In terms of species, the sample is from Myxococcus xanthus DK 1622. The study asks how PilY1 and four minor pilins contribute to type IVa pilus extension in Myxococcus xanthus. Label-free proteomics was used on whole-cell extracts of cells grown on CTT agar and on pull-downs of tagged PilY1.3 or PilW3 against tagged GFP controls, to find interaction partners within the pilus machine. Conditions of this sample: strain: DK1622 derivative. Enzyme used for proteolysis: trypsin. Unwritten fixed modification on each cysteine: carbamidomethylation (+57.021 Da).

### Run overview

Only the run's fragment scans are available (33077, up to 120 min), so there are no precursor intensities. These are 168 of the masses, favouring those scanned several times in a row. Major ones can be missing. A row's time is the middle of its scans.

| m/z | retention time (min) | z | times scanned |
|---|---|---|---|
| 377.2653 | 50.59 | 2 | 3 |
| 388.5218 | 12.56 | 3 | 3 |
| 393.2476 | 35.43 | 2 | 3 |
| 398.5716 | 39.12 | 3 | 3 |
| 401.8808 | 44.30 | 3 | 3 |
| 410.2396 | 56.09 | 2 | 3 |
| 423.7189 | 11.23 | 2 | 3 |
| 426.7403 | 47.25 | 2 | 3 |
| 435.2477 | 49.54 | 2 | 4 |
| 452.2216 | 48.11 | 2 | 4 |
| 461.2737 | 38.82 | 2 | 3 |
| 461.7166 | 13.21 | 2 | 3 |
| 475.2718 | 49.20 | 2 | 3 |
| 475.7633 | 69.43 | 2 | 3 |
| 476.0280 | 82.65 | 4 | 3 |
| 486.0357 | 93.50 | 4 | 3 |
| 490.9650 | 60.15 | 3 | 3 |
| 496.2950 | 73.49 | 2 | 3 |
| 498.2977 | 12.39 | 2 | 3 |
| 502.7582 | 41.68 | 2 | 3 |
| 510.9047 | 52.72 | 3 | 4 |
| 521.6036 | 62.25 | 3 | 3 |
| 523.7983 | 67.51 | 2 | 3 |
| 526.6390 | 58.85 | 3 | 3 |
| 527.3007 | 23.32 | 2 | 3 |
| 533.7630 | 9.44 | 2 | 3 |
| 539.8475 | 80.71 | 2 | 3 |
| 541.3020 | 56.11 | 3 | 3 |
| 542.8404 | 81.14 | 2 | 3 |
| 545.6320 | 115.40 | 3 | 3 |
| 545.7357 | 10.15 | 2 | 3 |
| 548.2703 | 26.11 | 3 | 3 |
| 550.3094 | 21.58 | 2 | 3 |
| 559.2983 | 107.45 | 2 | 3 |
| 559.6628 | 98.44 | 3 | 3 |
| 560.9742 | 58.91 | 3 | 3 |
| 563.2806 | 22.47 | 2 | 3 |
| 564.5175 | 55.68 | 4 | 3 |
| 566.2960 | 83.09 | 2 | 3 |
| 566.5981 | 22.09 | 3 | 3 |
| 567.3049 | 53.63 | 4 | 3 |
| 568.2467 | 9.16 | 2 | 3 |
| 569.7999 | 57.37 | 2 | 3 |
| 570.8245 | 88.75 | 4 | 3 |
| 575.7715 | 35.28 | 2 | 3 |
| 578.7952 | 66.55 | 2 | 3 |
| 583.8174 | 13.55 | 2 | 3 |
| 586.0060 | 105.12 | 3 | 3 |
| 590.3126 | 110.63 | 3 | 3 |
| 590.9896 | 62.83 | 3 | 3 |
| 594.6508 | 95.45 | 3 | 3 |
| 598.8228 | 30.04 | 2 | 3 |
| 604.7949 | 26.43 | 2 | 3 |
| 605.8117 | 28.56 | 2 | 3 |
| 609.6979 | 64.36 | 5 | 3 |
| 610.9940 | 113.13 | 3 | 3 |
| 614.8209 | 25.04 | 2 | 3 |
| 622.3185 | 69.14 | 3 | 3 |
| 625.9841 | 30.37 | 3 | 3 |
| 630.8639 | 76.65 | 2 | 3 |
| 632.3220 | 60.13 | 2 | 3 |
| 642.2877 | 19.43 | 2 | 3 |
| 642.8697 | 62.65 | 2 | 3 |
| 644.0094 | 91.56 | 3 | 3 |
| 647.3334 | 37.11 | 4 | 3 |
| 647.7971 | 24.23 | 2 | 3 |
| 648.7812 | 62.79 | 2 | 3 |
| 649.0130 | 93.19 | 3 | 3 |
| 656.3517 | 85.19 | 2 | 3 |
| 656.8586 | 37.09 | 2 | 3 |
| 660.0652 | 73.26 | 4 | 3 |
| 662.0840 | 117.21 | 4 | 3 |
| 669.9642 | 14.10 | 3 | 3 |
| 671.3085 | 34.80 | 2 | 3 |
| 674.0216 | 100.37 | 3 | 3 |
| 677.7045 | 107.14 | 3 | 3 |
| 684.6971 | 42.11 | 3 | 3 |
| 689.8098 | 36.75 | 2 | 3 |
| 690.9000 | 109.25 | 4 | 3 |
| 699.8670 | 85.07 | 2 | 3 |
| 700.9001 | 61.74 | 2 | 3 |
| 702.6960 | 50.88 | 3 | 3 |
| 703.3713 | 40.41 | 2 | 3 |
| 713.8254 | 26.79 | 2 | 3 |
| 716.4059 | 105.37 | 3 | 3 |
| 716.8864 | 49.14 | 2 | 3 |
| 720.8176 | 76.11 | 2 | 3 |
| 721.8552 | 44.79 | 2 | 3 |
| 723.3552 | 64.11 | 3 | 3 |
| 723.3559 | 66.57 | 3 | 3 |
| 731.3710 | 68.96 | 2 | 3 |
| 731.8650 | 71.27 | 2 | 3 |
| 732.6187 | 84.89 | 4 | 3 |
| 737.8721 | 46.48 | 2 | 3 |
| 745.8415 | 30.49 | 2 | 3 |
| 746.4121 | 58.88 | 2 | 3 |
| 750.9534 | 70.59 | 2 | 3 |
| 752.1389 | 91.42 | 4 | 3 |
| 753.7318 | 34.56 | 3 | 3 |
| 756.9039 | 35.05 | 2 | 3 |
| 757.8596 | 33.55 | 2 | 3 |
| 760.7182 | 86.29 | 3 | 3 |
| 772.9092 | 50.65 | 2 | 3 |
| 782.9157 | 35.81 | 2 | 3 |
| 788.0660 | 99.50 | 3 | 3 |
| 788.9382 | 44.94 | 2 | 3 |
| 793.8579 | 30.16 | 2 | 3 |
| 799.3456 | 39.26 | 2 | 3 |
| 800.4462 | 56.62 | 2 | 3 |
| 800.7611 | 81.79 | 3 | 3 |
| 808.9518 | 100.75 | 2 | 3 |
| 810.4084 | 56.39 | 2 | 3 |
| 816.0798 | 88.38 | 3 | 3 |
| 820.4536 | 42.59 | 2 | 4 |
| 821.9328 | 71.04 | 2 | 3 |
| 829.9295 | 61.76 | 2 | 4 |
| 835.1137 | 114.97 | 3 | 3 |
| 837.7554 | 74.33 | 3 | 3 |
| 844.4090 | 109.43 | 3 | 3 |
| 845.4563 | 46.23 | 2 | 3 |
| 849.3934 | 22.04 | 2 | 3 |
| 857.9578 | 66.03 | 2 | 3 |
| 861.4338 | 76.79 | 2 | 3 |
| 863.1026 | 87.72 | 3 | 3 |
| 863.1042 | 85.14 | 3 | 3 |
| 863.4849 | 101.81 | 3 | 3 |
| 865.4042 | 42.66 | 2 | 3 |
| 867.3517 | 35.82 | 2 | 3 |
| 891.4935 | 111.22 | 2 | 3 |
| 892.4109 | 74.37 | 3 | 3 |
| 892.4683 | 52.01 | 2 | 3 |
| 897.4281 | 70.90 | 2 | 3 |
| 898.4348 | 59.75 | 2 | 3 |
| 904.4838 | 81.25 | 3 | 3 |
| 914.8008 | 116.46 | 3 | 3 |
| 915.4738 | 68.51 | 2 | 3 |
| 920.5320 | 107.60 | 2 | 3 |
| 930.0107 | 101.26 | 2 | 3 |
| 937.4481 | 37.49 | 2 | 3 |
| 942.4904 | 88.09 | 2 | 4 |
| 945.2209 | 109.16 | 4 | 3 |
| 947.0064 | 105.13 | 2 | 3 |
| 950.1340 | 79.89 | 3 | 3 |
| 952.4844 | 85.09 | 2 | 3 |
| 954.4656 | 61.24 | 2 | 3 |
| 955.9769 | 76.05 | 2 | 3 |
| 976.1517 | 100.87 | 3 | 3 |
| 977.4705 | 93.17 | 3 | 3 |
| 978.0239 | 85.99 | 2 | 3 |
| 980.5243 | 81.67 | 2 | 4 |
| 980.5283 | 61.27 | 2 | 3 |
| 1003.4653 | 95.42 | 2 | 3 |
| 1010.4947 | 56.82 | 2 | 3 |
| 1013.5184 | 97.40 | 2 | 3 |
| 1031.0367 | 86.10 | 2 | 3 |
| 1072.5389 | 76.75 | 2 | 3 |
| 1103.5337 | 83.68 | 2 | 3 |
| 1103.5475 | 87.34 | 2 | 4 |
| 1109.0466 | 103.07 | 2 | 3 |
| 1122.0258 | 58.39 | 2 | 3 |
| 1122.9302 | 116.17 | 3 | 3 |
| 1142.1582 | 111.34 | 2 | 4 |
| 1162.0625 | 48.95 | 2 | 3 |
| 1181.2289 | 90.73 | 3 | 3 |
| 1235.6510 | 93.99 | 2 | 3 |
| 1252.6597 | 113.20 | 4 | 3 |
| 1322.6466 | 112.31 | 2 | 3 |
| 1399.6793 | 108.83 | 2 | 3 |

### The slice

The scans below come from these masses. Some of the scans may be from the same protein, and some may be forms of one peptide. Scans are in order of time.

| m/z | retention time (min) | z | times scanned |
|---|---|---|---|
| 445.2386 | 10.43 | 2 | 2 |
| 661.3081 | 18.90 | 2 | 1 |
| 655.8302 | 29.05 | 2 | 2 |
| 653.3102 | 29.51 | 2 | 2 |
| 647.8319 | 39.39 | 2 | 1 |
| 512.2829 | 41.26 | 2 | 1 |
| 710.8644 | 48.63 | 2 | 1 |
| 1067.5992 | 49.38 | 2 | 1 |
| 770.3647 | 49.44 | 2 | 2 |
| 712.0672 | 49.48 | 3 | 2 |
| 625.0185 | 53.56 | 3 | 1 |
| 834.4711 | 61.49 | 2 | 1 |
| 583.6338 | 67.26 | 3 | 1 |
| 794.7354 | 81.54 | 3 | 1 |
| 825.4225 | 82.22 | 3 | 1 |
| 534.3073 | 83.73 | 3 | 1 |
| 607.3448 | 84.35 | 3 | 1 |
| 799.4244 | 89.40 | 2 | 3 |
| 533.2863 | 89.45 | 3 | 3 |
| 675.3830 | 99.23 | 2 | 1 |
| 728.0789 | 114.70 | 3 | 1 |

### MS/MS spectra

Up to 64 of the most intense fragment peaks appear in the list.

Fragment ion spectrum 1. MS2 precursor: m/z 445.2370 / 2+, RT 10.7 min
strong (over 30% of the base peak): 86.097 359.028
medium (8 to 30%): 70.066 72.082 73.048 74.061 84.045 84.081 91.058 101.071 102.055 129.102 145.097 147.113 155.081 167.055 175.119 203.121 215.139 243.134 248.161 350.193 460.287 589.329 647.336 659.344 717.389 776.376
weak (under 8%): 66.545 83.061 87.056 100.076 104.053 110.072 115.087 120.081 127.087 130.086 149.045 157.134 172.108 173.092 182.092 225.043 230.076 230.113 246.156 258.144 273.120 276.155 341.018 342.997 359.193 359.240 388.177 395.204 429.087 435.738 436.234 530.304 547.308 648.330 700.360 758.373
Assignments: 175.119 y1 +R, 246.156 y2 +A, 359.240 y3 +L, 460.287 y4 +T, 589.329 y5 +E, 717.389 y6 +Q, 173.092 b2 +AT, 700.360 y6-NH3, 350.193 y6-H2O²⁺, 155.081 b2-H2O, 145.097 a2, 436.234 p-H2O²⁺, 74.061 imm. T, 84.045 imm. E-H2O, 86.097 imm. L/I, 101.071 imm. Q, 102.055 imm. E
ID: ATQETLAR, 0.90
Protein: ATP synthase subunit alpha (atpA, Q1CWT2)

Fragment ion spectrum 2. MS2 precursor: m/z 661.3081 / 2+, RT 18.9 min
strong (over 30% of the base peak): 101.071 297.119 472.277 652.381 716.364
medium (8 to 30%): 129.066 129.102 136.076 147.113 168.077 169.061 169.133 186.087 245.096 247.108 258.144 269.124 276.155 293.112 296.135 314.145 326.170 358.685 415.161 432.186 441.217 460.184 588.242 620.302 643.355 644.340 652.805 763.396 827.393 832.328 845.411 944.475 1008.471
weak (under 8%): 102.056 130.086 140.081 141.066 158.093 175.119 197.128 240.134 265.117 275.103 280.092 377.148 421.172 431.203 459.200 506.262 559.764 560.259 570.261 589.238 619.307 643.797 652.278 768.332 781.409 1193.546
Assignments: 147.113 y1 +K, 276.155 y2 +E, 472.277 y4 +PV, 619.307 y5 +M[Oxidation], 716.364 y6 +P, 358.685 y6²⁺, 845.411 y7 +E, 1008.471 y8 +Y, 1193.546 y10 +GQ, 186.087 b2 +QG, 314.145 b3 +Q, 129.102 y1-H2O, 130.086 y1-NH3, 258.144 y2-H2O, 781.409 y7-CH4SO, 827.393 y7-H2O, 944.475 y8-CH4SO, 559.764 y9-H2O²⁺, 560.259 y9-NH3²⁺, 168.077 b2-H2O, 169.061 b2-NH3, 296.135 b3-H2O, 297.119 b3-NH3, 459.200 b4-H2O, 460.184 b4-NH3, 588.242 b5-H2O, 832.328 b7-H2O, 101.071 a1, 158.093 a2, 169.133 internal PV-CO, 197.128 internal PV, 245.096 internal PM[Oxidation], 265.117 internal YE-CO, 275.103 internal YE-H2O, 293.112 internal YE, 326.170 internal PVE, 421.172 internal QYE, 441.217 internal PM[Oxidation]PV, 570.261 internal PM[Oxidation]PVE, 102.056 imm. E, 136.076 imm. Y
ID: QGQYEPM[Oxidation]PVEK, 0.99
Protein: ATP synthase subunit alpha (atpA, Q1CWT2)

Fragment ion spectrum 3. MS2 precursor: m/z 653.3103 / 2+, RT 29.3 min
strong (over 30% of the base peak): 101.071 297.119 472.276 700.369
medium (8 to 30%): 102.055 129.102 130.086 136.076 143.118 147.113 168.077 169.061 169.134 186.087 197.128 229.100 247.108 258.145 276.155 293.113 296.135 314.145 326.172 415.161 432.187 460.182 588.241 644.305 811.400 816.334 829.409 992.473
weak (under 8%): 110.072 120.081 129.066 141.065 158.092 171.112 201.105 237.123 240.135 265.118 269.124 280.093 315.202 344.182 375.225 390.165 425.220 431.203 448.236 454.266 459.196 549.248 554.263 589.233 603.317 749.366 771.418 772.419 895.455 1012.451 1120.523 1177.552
Against scan 2, the neutral mass is about 16.00 Da lighter. The peaks in common include scan 2's b2, b3, y1, y2 and y4. Moved by the same mass: scan 2's y5 to 603.317, y6 to 700.369, y7 to 829.409, y8 to 992.473, y10 to 1177.552.
Assignments: 147.113 y1 +K, 276.155 y2 +E, 375.225 y3 +V, 472.276 y4 +P, 603.317 y5 +M, 700.369 y6 +P, 829.409 y7 +E, 992.473 y8 +Y, 1120.523 y9 +Q, 1177.552 y10 +G, 186.087 b2 +QG, 314.145 b3 +Q, 129.102 y1-H2O, 130.086 y1-NH3, 258.145 y2-H2O, 454.266 y4-H2O, 811.400 y7-H2O, 168.077 b2-H2O, 169.061 b2-NH3, 296.135 b3-H2O, 297.119 b3-NH3, 459.196 b4-H2O, 460.182 b4-NH3, 588.241 b5-H2O, 816.334 b7-H2O, 1012.451 b9-H2O, 101.071 a1, 158.092 a2, 644.305 p-H2O²⁺, 169.134 internal PV-CO, 197.128 internal PV, 201.105 internal PM-CO, 229.100 internal PM, 265.118 internal YE-CO, 293.113 internal YE, 326.172 internal PVE, 390.165 internal YEP, 425.220 internal PMPV, 554.263 internal PMPVE, 102.055 imm. E, 136.076 imm. Y
ID: QGQYEPMPVEK, 0.99
Protein: ATP synthase subunit alpha (atpA, Q1CWT2)

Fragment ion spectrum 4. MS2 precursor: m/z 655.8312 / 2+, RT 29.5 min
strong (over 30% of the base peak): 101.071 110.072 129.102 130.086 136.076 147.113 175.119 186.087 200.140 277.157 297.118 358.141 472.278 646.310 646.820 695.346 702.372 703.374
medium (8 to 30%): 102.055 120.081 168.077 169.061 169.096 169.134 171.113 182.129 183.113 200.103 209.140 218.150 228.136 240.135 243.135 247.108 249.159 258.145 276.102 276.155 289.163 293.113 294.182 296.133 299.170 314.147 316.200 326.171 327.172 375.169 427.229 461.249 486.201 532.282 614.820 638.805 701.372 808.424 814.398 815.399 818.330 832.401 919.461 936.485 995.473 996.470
Assignments: 175.119 y1 +R, 289.163 y2 +N, 461.249 y4 +AT, 532.282 y5 +A, 695.346 y6 +Y, 808.424 y7 +I, 936.485 y8 +Q, 228.136 b2 +QV, 375.169 b3 +M[Oxidation], 919.461 y8-NH3, 358.141 b3-NH3, 486.201 b4-NH3, 832.401 b7-H2O, 101.071 a1, 200.140 a2, 646.820 p-H2O²⁺, 136.076 imm. Y
ID: QVM[Oxidation]QIYAATNR, 0.99
Protein: ATP synthase subunit alpha (atpA, Q1CWT2)

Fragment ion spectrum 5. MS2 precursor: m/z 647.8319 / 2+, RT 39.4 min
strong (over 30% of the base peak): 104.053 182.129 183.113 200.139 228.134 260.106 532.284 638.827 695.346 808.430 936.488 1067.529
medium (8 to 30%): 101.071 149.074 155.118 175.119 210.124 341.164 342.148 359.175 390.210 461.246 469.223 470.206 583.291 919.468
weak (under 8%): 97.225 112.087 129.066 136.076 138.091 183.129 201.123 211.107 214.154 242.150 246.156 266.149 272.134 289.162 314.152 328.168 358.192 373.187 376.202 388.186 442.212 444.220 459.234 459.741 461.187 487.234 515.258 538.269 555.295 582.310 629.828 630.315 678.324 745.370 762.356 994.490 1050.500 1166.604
Compared with scan 4, the neutral mass is about 16.00 Da lighter. The peaks in common include scan 4's b2, y1, y2, y4, y5, y6, y7 and y8. Shifted by that mass: that scan's b3 to 359.175.
Assignments: 175.119 y1 +R, 289.162 y2 +N, 390.210 y3 +T, 461.246 y4 +A, 532.284 y5 +A, 695.346 y6 +Y, 808.430 y7 +I, 936.488 y8 +Q, 1067.529 y9 +M, 1166.604 y10 +V, 228.134 b2 +QV, 359.175 b3 +M, 487.234 b4 +Q, 272.134 y2-NH3, 373.187 y3-NH3, 444.220 y4-NH3, 515.258 y5-NH3, 678.324 y6-NH3, 919.468 y8-NH3, 459.741 y8-H2O²⁺, 1050.500 y9-NH3, 210.124 b2-H2O, 211.107 b2-NH3, 341.164 b3-H2O, 342.148 b3-NH3, 469.223 b4-H2O, 470.206 b4-NH3, 582.310 b5-H2O, 583.291 b5-NH3, 745.370 b6-H2O, 101.071 a1, 200.139 a2, 638.827 p-H2O²⁺, 214.154 internal QI-CO, 242.150 internal QI, 260.106 internal MQ, 104.053 imm. M, 112.087 imm. R-NH3, 136.076 imm. Y
ID: QVMQIYAATNR, 0.99
Protein: ATP synthase subunit alpha (atpA, Q1CWT2)

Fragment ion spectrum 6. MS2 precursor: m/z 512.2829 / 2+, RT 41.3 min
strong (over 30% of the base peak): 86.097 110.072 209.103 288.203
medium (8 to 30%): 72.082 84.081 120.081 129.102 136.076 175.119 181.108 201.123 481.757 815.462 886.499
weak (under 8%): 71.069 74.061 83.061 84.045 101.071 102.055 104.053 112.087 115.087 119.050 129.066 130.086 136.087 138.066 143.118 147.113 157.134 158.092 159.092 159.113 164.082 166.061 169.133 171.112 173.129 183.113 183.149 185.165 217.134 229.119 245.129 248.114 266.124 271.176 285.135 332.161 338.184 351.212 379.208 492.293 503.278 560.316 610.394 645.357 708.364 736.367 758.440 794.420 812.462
Assignments: 175.119 y1 +R, 288.203 y2 +L, 645.357 y5 +LED, 758.440 y6 +L, 815.462 y7 +G, 886.499 y8 +A, 209.103 b2 +HA, 266.124 b3 +G, 379.208 b4 +L, 492.293 b5 +L, 736.367 b7 +ED, 158.092 y1-NH3, 271.176 y2-NH3, 248.114 b3-H2O, 181.108 a2, 351.212 a4, 708.364 a7, 503.278 p-H2O²⁺, 101.071 internal AG-CO, 129.066 internal AG, 143.118 internal GL-CO, 171.112 internal GL, 201.123 internal DL-CO, 229.119 internal DL, 84.045 imm. E-H2O, 86.097 imm. L/I, 102.055 imm. E, 110.072 imm. H, 112.087 imm. R-NH3
ID: HAGLLEDLR, 0.99
Protein: Uncharacterized protein (MXAN_7350, Q1CVW5)

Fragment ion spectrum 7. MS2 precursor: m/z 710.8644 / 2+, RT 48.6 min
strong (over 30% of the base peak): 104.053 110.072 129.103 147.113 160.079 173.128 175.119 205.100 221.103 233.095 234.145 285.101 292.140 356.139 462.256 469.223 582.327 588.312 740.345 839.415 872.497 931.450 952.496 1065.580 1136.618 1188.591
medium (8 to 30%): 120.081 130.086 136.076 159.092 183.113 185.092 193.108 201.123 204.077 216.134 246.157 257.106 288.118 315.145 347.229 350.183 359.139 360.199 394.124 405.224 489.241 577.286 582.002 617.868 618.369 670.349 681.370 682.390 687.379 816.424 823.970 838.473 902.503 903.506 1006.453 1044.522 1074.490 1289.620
Assignments: 147.113 y1 +K, 234.145 y2 +S, 347.229 y3 +L, 462.256 y4 +D, 577.286 y5 +D, 740.345 y6 +Y, 839.415 y7 +V, 952.496 y8 +I, 1065.580 y9 +L, 1136.618 y10 +A, 285.101 b2 +M[Oxidation]H, 356.139 b3 +A, 469.223 b4 +L, 681.370 b6 +IV, 1074.490 b9 +YDD, 129.103 y1-H2O, 130.086 y1-NH3, 216.134 y2-H2O, 221.103 b2-CH4SO, 292.140 b3-CH4SO, 405.224 b4-CH4SO, 257.106 a2, 173.128 internal LS-CO, 183.113 internal LS-H2O, 201.123 internal LS, 394.124 internal YDD, 104.053 imm. M, 110.072 imm. H, 136.076 imm. Y
ID: M[Oxidation]HALIVYDDLSK, 0.99
Protein: ATP synthase subunit alpha (atpA, Q1CWT2)

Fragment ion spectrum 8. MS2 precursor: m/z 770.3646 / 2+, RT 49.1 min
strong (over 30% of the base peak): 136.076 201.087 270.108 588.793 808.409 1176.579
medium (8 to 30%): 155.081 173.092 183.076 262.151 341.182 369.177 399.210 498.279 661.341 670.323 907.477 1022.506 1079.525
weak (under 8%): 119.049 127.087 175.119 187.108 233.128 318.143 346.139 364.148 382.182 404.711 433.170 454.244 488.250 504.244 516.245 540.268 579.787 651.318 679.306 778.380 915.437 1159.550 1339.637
Assignments: 175.119 y1 +R, 262.151 y2 +S, 399.210 y3 +H, 498.279 y4 +V, 661.341 y5 +Y, 808.409 y6 +F, 404.711 y6²⁺, 907.477 y7 +V, 454.244 y7²⁺, 1022.506 y8 +D, 1079.525 y9 +G, 540.268 y9²⁺, 1176.579 y10 +P, 588.793 y10²⁺, 1339.637 y11 +Y, 670.323 y11²⁺, 201.087 b2 +EA, 364.148 b3 +Y, 382.182 y3-NH3, 1159.550 y10-NH3, 579.787 y10-H2O²⁺, 183.076 b2-H2O, 346.139 b3-H2O, 173.092 a2, 127.087 internal PG-CO, 155.081 internal PG, 270.108 internal PGD, 318.143 internal YPG, 369.177 internal PGDV, 433.170 internal YPGD, 516.245 internal PGDVF, 679.306 internal PGDVFY, 136.076 imm. Y
ID: EAYPGDVFYVHSR, 0.99
Protein: ATP synthase subunit alpha (atpA, Q1CWT2)

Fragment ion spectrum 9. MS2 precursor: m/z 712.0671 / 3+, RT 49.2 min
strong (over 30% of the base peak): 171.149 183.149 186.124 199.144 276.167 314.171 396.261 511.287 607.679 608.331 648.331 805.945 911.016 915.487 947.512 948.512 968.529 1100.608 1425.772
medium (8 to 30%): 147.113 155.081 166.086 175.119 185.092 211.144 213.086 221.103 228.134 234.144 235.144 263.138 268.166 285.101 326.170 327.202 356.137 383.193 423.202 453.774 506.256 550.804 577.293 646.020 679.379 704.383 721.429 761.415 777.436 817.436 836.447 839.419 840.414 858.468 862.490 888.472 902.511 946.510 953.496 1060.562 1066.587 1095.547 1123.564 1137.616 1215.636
Assignments: 175.119 y1 +R, 276.167 y2 +T, 506.256 y4 +TE, 577.293 y5 +A, 648.331 y6 +A, 761.415 y7 +I, 858.468 y8 +P, 915.487 y9 +G, 1100.608 y11 +GK, 550.804 y11²⁺, 1215.636 y12 +D, 1425.772 y14 +PL, 777.436 y15²⁺ +K, 805.945 y16²⁺ +G, 862.490 y17²⁺ +L, 911.016 y18²⁺ +P, 607.679 y18³⁺, 968.529 y19²⁺ +D, 646.020 y19³⁺, 199.144 b2 +VV, 314.171 b3 +D, 704.383 y14-H2O²⁺, 171.149 a2, 155.081 internal GP, 183.149 internal PL-CO, 185.092 internal DP-CO, 186.124 internal GK, 211.144 internal PL, 213.086 internal DP, 268.166 internal PLG, 326.170 internal DPL, 383.193 internal DPLG, 396.261 internal PLGK, 511.287 internal PLDGK
ID: VVDPLGKPLDGKGPIAATETR, 0.99
Protein: ATP synthase subunit alpha (atpA, Q1CWT2)

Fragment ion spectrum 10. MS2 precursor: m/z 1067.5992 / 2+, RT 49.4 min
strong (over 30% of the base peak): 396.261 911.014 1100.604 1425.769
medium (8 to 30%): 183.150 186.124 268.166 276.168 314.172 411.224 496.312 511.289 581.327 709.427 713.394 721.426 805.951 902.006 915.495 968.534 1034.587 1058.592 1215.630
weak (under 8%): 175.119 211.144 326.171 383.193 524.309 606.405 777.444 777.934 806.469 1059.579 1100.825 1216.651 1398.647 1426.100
Same neutral mass as scan 9, at another charge and at about the same time. Recurring here: scan 9's y9, y11, y12, y14, y15²⁺, y16²⁺, y18²⁺ and y19²⁺.
Assignments: 175.119 y1 +R, 276.168 y2 +T, 915.495 y9, 1100.604 y11 +GK, 1215.630 y12 +D, 1425.769 y14 +PL, 713.394 y14²⁺, 777.444 y15²⁺ +K, 805.951 y16²⁺ +G, 911.014 y18²⁺ +PL, 968.534 y19²⁺ +D, 314.172 b3 +VVD, 411.224 b4 +P, 524.309 b5 +L, 581.327 b6 +G, 709.427 b7 +K, 806.469 b8 +P, 1034.587 b10 +LD, 902.006 y18-H2O²⁺, 496.312 a5, 1058.592 p-H2O²⁺, 183.150 internal PL-CO, 186.124 internal GK, 211.144 internal PL, 268.166 internal PLG, 326.171 internal DPL, 383.193 internal DPLG, 396.261 internal PLGK, 511.289 internal PLDGK
ID: VVDPLGKPLDGKGPIAATETR, 0.99
Protein: ATP synthase subunit alpha (atpA, Q1CWT2)

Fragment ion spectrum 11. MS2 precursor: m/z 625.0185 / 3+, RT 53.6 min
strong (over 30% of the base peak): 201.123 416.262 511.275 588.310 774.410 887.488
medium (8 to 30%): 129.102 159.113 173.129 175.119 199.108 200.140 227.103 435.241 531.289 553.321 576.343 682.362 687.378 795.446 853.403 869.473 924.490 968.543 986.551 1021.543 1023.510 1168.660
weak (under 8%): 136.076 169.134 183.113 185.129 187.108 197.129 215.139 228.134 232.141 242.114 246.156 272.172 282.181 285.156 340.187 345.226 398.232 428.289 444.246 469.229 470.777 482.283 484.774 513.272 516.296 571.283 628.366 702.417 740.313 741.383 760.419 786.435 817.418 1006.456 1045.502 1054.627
Assignments: 175.119 y1 +R, 246.156 y2 +A, 416.262 y4 +GI, 531.289 y5 +D, 588.310 y6 +G, 687.378 y7 +V, 774.410 y8 +S, 428.289 b4, 628.366 b6 +AE, 786.435 b8 +TG, 887.488 b9 +T, 444.246 b9²⁺, 986.551 b10 +V, 571.283 y6-NH3, 869.473 b9-H2O, 435.241 b9-H2O²⁺, 968.543 b10-H2O, 484.774 b10-H2O²⁺, 1168.660 b12-H2O, 159.113 internal SV-CO, 173.129 internal VT-CO, 183.113 internal VT-H2O, 185.129 internal IA, 187.108 internal SV, 201.123 internal VT
ID: KVTVAETGTVLSVGDGIAR, 0.99
Protein: ATP synthase subunit alpha (atpA, Q1CWT2)
Probable co-eluting peptide: DLPELEAHLGR/2 at m/z 625.33, with 232.141 y2, 345.226 y3, 482.283 y4, 553.321 y5, 682.362 y6, 795.446 y7, 924.490 y8, 1021.543 y9

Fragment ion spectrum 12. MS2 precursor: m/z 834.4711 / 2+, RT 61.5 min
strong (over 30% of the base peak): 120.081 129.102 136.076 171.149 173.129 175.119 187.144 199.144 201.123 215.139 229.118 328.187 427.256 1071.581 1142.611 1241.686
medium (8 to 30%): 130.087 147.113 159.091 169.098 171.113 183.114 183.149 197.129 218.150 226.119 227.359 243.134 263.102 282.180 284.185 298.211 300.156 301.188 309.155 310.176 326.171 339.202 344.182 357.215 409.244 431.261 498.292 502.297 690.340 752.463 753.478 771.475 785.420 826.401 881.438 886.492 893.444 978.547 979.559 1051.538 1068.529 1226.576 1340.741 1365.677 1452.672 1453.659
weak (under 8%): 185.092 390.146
Assignments: 147.113 y1 +K, 218.150 y2 +A, 431.261 y4 +NV, 502.297 y5 +A, 771.475 y8 +GLV, 886.492 y9 +D, 1071.581 y11 +GQ, 1142.611 y12 +A, 1241.686 y13 +V, 1340.741 y14 +V, 229.118 b2 +EV, 328.187 b3 +V, 427.256 b4 +V, 129.102 y1-H2O, 130.087 y1-NH3, 310.176 b3-H2O, 409.244 b4-H2O, 201.123 a2, 171.113 internal VA, 171.149 internal VV-CO, 199.144 internal VV, 298.211 internal VVV
ID: EVVVVAGQDGLVANVAK, 0.99
Protein: NAD+ kinase (MXAN_6541, Q1CY60)

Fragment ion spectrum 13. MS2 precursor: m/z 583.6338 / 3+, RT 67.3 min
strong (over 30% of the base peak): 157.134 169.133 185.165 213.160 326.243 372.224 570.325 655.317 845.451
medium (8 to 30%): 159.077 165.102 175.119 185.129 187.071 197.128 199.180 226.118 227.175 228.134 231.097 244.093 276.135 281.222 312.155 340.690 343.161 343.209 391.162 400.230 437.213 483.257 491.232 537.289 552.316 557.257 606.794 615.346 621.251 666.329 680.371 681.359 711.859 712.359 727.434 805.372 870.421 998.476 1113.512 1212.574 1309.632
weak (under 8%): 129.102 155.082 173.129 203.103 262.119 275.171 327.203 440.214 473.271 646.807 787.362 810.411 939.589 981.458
Assignments: 275.171 y3 +GAK, 372.224 y4 +P, 473.271 y5 +T, 570.325 y6 +P, 845.451 y8 +FQ, 537.289 y10²⁺ +EV, 185.129 b2 +AI, 805.372 b7, 129.102 y1-H2O, 228.134 y5-H2O²⁺, 552.316 y6-H2O, 680.371 y7-H2O, 681.359 y7-NH3, 340.690 y7-H2O²⁺, 787.362 b7-H2O, 157.134 a2, 226.118 internal PGA, 343.161 internal NEV, 391.162 internal EFN
ID: AITEFNEVFQPTPGAK, 0.99
Protein: ATP synthase subunit alpha (atpA, Q1CWT2)
Probable co-eluting peptide: LVILPVDQGFEHGPAR/3 at m/z 583.32, with 175.119 y1, 213.160 b2, 326.243 b3, 343.209 y3, 400.230 y4, 666.329 y6, 870.421 y8, 998.476 y9, 1113.512 y10, 1212.574 y11, 1309.632 y12

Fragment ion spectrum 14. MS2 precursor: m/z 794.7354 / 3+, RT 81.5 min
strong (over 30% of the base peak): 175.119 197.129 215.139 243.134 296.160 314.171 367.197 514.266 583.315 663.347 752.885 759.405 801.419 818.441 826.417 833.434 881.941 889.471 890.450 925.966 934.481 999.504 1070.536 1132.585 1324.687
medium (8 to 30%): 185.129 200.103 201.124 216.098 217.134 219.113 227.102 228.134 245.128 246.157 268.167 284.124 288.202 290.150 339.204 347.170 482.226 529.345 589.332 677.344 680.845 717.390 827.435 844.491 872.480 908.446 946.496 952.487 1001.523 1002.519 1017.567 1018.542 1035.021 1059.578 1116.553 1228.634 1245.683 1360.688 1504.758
Compared with scan 1, this peptide measures about 1492.72 Da heavier. Recurring here: scan 1's y1, y2, y5 and y6.
Assignments: 175.119 y1 +R, 246.157 y2 +A, 589.332 y5 +ETL, 717.390 y6 +Q, 818.441 y7 +T, 889.471 y8 +A, 1017.567 y9 +K, 1132.585 y10 +D, 1245.683 y11 +L, 1504.758 y14 +GSD, 752.885 y14²⁺, 826.417 y15²⁺ +F, 890.450 y16²⁺ +Q, 925.966 y17²⁺ +A, 999.504 y18²⁺ +F, 1035.021 y19²⁺ +A, 1070.536 y20²⁺ +A, 243.134 b2 +EL, 314.171 b3 +A, 801.419 y7-NH3, 881.941 y16-NH3²⁺, 296.160 b3-H2O, 367.197 b4-H2O, 514.266 b5-H2O, 215.139 a2, 185.129 internal LA, 200.103 internal AQ, 219.113 internal AF, 290.150 internal AAF, 347.170 internal FAQ
ID: ELAAFAQFGSDLDKATQETLAR, 0.99
Protein: ATP synthase subunit alpha (atpA, Q1CWT2)

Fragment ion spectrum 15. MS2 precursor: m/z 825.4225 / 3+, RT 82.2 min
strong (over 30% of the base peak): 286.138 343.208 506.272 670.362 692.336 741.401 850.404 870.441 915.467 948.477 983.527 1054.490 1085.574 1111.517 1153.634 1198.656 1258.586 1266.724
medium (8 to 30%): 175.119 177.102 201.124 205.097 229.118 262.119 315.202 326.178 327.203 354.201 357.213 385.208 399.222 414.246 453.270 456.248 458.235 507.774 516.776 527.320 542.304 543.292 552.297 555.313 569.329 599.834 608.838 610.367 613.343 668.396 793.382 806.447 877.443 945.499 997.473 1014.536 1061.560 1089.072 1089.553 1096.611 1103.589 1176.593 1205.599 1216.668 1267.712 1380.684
Assignments: 175.119 y1 +R, 343.208 y3 +PA, 506.272 y4 +Y, 692.336 y6 +GE, 793.382 y7 +T, 850.404 y8 +G, 997.473 y9 +F, 1054.490 y10 +G, 1111.517 y11 +G, 1258.586 y12 +F, 516.776 b10²⁺, 1103.589 b11 +A, 552.297 b11²⁺, 1216.668 b12 +L, 608.838 b12²⁺, 915.467 b9-H2O, 458.235 b9-H2O²⁺, 1014.536 b10-H2O, 507.774 b10-H2O²⁺, 1085.574 b11-H2O, 543.292 b11-H2O²⁺, 1198.656 b12-H2O, 599.834 b12-H2O²⁺, 177.102 internal FG-CO, 201.124 internal VE-CO, 205.097 internal FG, 229.118 internal VE, 262.119 internal FGG, 399.222 internal VEVA
ID: EPAPGRPVEVALFGGFGTGEYPAR, 0.99
Protein: Uncharacterized protein (MXAN_7350, Q1CVW5)
Probable co-eluting peptide: AAELLGIDVSTIHRR/2 at m/z 825.96, with 385.208 b4, 555.313 b6, 668.396 b7, 1266.724 y11

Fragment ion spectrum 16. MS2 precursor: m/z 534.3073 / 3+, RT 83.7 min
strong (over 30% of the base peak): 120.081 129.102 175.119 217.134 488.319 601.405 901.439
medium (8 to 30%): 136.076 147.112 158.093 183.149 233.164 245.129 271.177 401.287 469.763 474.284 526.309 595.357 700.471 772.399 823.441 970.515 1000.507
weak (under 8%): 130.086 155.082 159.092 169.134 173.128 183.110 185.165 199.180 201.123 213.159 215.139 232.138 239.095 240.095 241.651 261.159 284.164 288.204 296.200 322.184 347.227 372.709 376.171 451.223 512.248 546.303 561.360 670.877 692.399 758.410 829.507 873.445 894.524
Assignments: 175.119 y1 +R, 288.204 y2 +I, 401.287 y3 +L, 488.319 y4 +S, 601.405 y5 +L, 700.471 y6 +V, 829.507 y7 +E, 670.877 y11²⁺, 261.159 b2 +FL, 546.303 b4 +RE, 322.184 b5²⁺ +P, 772.399 b6 +E, 901.439 b7 +E, 451.223 b7²⁺, 1000.507 b8 +V, 158.093 y1-NH3, 271.177 y2-NH3, 233.164 a2, 873.445 a7, 173.128 internal LS-CO, 185.165 internal VL-CO, 201.123 internal LS, 213.159 internal VL, 512.248 internal REPE, 120.081 imm. F
ID: FLREPEEVLSLIR, 0.99
Protein: Uncharacterized protein (MXAN_7350, Q1CVW5)

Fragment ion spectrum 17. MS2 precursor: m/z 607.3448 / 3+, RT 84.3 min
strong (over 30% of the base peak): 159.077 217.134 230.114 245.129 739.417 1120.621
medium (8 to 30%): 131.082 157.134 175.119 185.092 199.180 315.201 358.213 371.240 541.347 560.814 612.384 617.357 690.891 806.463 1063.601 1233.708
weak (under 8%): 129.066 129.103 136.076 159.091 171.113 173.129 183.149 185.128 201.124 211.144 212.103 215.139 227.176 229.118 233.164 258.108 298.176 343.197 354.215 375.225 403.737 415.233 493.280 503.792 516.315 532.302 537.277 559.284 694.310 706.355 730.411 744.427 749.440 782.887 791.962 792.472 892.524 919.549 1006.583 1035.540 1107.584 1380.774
Assignments: 175.119 y1 +R, 371.240 y3 +PV, 541.347 y5 +GL, 612.384 y6 +A, 749.440 y7 +H, 375.225 y7²⁺, 806.463 y8 +G, 403.737 y8²⁺, 919.549 y9 +L, 1006.583 y10 +S, 503.792 y10²⁺, 1063.601 y11 +G, 532.302 y11²⁺, 1120.621 y12 +G, 560.814 y12²⁺, 1233.708 y13 +L, 617.357 y13²⁺, 1380.774 y14 +F, 690.891 y14²⁺, 739.417 y15²⁺ +P, 159.077 b2 +SA, 230.114 b3 +A, 343.197 b4 +L, 354.215 y3-NH3, 730.411 y15-H2O²⁺, 212.103 b3-H2O, 131.082 a2, 315.201 a4, 129.066 internal AG, 157.134 internal AL-CO, 171.113 internal LG, 173.129 internal SL-CO, 183.149 internal LP-CO, 185.128 internal AL, 201.124 internal SL, 211.144 internal LP, 217.134 internal PF-CO, 245.129 internal PF, 358.213 internal LPF, 415.233 internal PFLG, 559.284 internal PFLGGS
ID: SAALPFLGGSLGHAGLPVR, 0.99
Protein: Uncharacterized protein (MXAN_7350, Q1CVW5)

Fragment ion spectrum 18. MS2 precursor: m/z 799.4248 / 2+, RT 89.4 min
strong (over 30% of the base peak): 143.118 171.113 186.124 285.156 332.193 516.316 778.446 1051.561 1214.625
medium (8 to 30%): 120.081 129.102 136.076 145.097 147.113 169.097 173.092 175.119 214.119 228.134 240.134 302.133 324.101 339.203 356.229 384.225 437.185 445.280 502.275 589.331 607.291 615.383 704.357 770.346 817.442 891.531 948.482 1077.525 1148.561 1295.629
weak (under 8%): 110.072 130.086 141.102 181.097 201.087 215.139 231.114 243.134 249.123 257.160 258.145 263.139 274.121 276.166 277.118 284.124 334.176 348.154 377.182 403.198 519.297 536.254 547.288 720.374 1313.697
Assignments: 147.113 y1 +K, 332.193 y3 +GQ, 445.280 y4 +I, 516.316 y5 +A, 615.383 y6 +V, 778.446 y7 +Y, 891.531 y8 +I, 1051.561 y9 +C, 1214.625 y10 +Y, 1313.697 y11 +V, 171.113 b2 +GL, 285.156 b3 +N, 384.225 b4 +V, 547.288 b5 +Y, 129.102 y1-H2O, 130.086 y1-NH3, 258.145 y2-NH3, 143.118 a2, 257.160 a3, 356.229 a4, 519.297 a5, 186.124 internal NV-CO, 214.119 internal NV, 228.134 internal LN, 263.139 internal VY, 274.121 internal CI, 324.101 internal YC, 334.176 internal YVA, 377.182 internal NVY, 437.185 internal YCI, 536.254 internal VYCI, 136.076 imm. Y
ID: GLNVYCIYVAIGQK, 0.99
Protein: ATP synthase subunit alpha (atpA, Q1CWT2)

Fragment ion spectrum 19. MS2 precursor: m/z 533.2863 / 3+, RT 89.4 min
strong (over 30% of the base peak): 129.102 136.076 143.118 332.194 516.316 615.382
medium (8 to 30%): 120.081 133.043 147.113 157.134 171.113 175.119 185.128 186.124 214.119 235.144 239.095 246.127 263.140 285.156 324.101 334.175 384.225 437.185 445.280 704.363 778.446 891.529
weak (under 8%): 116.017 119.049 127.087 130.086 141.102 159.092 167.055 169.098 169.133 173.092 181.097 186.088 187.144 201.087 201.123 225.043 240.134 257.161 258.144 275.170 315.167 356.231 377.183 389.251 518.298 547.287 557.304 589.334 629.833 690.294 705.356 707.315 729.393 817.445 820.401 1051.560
Same neutral mass as scan 18, in a different charge state and at about the same time. Recurring here: that scan's y1, y3, y4, y5, y6, y7, y8 and y9.
Assignments: 147.113 y1 +K, 275.170 y2 +Q, 332.194 y3 +G, 445.280 y4 +I, 516.316 y5 +A, 615.382 y6 +V, 778.446 y7 +Y, 891.529 y8 +I, 1051.560 y9 +C, 171.113 b2 +GL, 285.156 b3 +N, 384.225 b4 +V, 547.287 b5 +Y, 707.315 b6 +C, 820.401 b7 +I, 129.102 y1-H2O, 130.086 y1-NH3, 258.144 y2-NH3, 315.167 y3-NH3, 690.294 b6-NH3, 143.118 a2, 257.161 a3, 356.231 a4, 157.134 internal AI-CO, 185.128 internal AI, 186.088 internal GQ, 186.124 internal NV-CO, 214.119 internal NV, 235.144 internal VY-CO, 263.140 internal VY, 324.101 internal YC, 334.175 internal YVA, 377.183 internal NVY, 437.185 internal YCI, 133.043 imm. C(cam), 136.076 imm. Y
ID: GLNVYCIYVAIGQK, 0.99
Protein: ATP synthase subunit alpha (atpA, Q1CWT2)

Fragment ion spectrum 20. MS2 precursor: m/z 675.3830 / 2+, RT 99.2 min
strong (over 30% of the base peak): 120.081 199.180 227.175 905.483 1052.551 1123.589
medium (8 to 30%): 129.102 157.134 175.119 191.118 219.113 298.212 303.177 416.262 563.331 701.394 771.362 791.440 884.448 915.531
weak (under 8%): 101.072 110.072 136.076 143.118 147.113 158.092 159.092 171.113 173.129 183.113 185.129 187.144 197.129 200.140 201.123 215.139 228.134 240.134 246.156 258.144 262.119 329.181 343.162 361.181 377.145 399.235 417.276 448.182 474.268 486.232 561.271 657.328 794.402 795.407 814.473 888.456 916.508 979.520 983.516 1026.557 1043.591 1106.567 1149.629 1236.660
Assignments: 175.119 y1 +R, 246.156 y2 +A, 303.177 y3 +G, 416.262 y4 +I, 563.331 y5 +F, 791.440 y7 +DL, 905.483 y8 +N, 1052.551 y9 +F, 1123.589 y10 +A, 227.175 b2 +LL, 298.212 b3 +A, 158.092 y1-NH3, 399.235 y4-NH3, 888.456 y8-NH3, 1106.567 y10-NH3, 657.328 b6-NH3, 199.180 a2, 143.118 internal IG-CO, 157.134 internal LA-CO, 171.113 internal IG, 185.129 internal LA, 191.118 internal AF-CO, 219.113 internal AF, 262.119 internal FN, 343.162 internal NDL, 377.145 internal FND, 448.182 internal AFND, 120.081 imm. F
ID: LLAFNDLFIGAR, 0.99
Protein: NAD+ kinase (MXAN_6541, Q1CY60)
Probable co-eluting peptide: RAEEIGDIVQTINLIADR/3 at m/z 676.04, with 361.181 y3, 474.268 y4, 486.232 b4, 701.394 y6, 771.362 b7, 814.473 y7, 884.448 b8, 915.531 y8, 983.516 b9

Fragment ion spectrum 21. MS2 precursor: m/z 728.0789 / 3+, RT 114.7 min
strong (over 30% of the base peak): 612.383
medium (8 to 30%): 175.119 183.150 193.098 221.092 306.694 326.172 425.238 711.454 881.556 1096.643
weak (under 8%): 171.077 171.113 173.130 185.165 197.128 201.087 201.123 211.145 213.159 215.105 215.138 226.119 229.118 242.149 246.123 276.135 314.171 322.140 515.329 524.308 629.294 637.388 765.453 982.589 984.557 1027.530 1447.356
Assignments: 175.119 y1 +R, 515.329 y4 +LQV, 612.383 y5 +P, 306.694 y5²⁺, 711.454 y6 +V, 881.556 y8 +GL, 1096.643 y10 +NT, 221.092 b2 +GY, 322.140 b3 +T, 629.294 b6-H2O, 193.098 a2, 171.113 internal GL, 183.150 internal PI-CO, 185.165 internal VL-CO, 197.128 internal VP, 201.123 internal ID-CO, 211.145 internal PI, 213.159 internal VL, 215.105 internal DV, 229.118 internal ID, 242.149 internal LQ, 314.171 internal DVV, 326.172 internal PID, 425.238 internal PIDV, 524.308 internal PIDVV, 637.388 internal PIDVVL
ID: GYTPIDVVLQNTGLVPLQVR, 0.90
Protein: DUF4350 domain-containing protein (MXAN_6476, Q1CYC5)

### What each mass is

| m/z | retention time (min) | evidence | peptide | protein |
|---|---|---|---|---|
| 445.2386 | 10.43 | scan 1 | ATQETLAR | atpA |
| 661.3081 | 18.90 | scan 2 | QGQYEPM[Oxidation]PVEK | atpA |
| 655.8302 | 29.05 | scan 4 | QVM[Oxidation]QIYAATNR | atpA |
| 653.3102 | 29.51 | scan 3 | QGQYEPMPVEK | atpA |
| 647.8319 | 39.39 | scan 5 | QVMQIYAATNR | atpA |
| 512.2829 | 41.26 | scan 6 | HAGLLEDLR | Uncharacterized protein (Q1CVW5) |
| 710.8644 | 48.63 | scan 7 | M[Oxidation]HALIVYDDLSK | atpA |
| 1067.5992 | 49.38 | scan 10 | VVDPLGKPLDGKGPIAATETR | atpA |
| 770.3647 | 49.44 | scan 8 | EAYPGDVFYVHSR | atpA |
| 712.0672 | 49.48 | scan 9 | VVDPLGKPLDGKGPIAATETR | atpA |
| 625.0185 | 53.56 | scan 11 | KVTVAETGTVLSVGDGIAR | atpA |
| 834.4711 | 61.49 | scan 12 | EVVVVAGQDGLVANVAK | NAD+ kinase (Q1CY60) |
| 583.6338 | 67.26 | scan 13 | AITEFNEVFQPTPGAK | atpA |
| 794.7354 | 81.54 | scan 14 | ELAAFAQFGSDLDKATQETLAR | atpA |
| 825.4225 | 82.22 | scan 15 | EPAPGRPVEVALFGGFGTGEYPAR | Uncharacterized protein (Q1CVW5) |
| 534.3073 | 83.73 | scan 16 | FLREPEEVLSLIR | Uncharacterized protein (Q1CVW5) |
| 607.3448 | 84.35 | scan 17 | SAALPFLGGSLGHAGLPVR | Uncharacterized protein (Q1CVW5) |
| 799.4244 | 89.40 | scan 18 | GLNVYCIYVAIGQK | atpA |
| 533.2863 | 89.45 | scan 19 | GLNVYCIYVAIGQK | atpA |
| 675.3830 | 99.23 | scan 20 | LLAFNDLFIGAR | NAD+ kinase (Q1CY60) |
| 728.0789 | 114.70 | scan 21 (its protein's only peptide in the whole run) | GYTPIDVVLQNTGLVPLQVR | DUF4350 domain-containing protein (Q1CYC5) (rests on one peptide) |

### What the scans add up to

- Scans 1, 2, 3, 4, 5, 7, 8, 9, 10, 11, 13, 14, 18 and 19: 10 peptides of ATP synthase subunit alpha (atpA, Q1CWT2). These scans cover residues 22-40, 107-127, 188-201, 254-265, 284-296, 391-412, 422-443 and 499-514 of its 515 residues.
- Scans 6, 15, 16 and 17: 4 peptides of Uncharacterized protein (MXAN_7350, Q1CVW5). These scans cover residues 82-94, 207-230, 377-385 and 411-429 of its 513 residues.
- Scans 12 and 20: 2 peptides of NAD+ kinase (MXAN_6541, Q1CY60). These scans cover residues 82-98 and 157-168 of its 306 residues.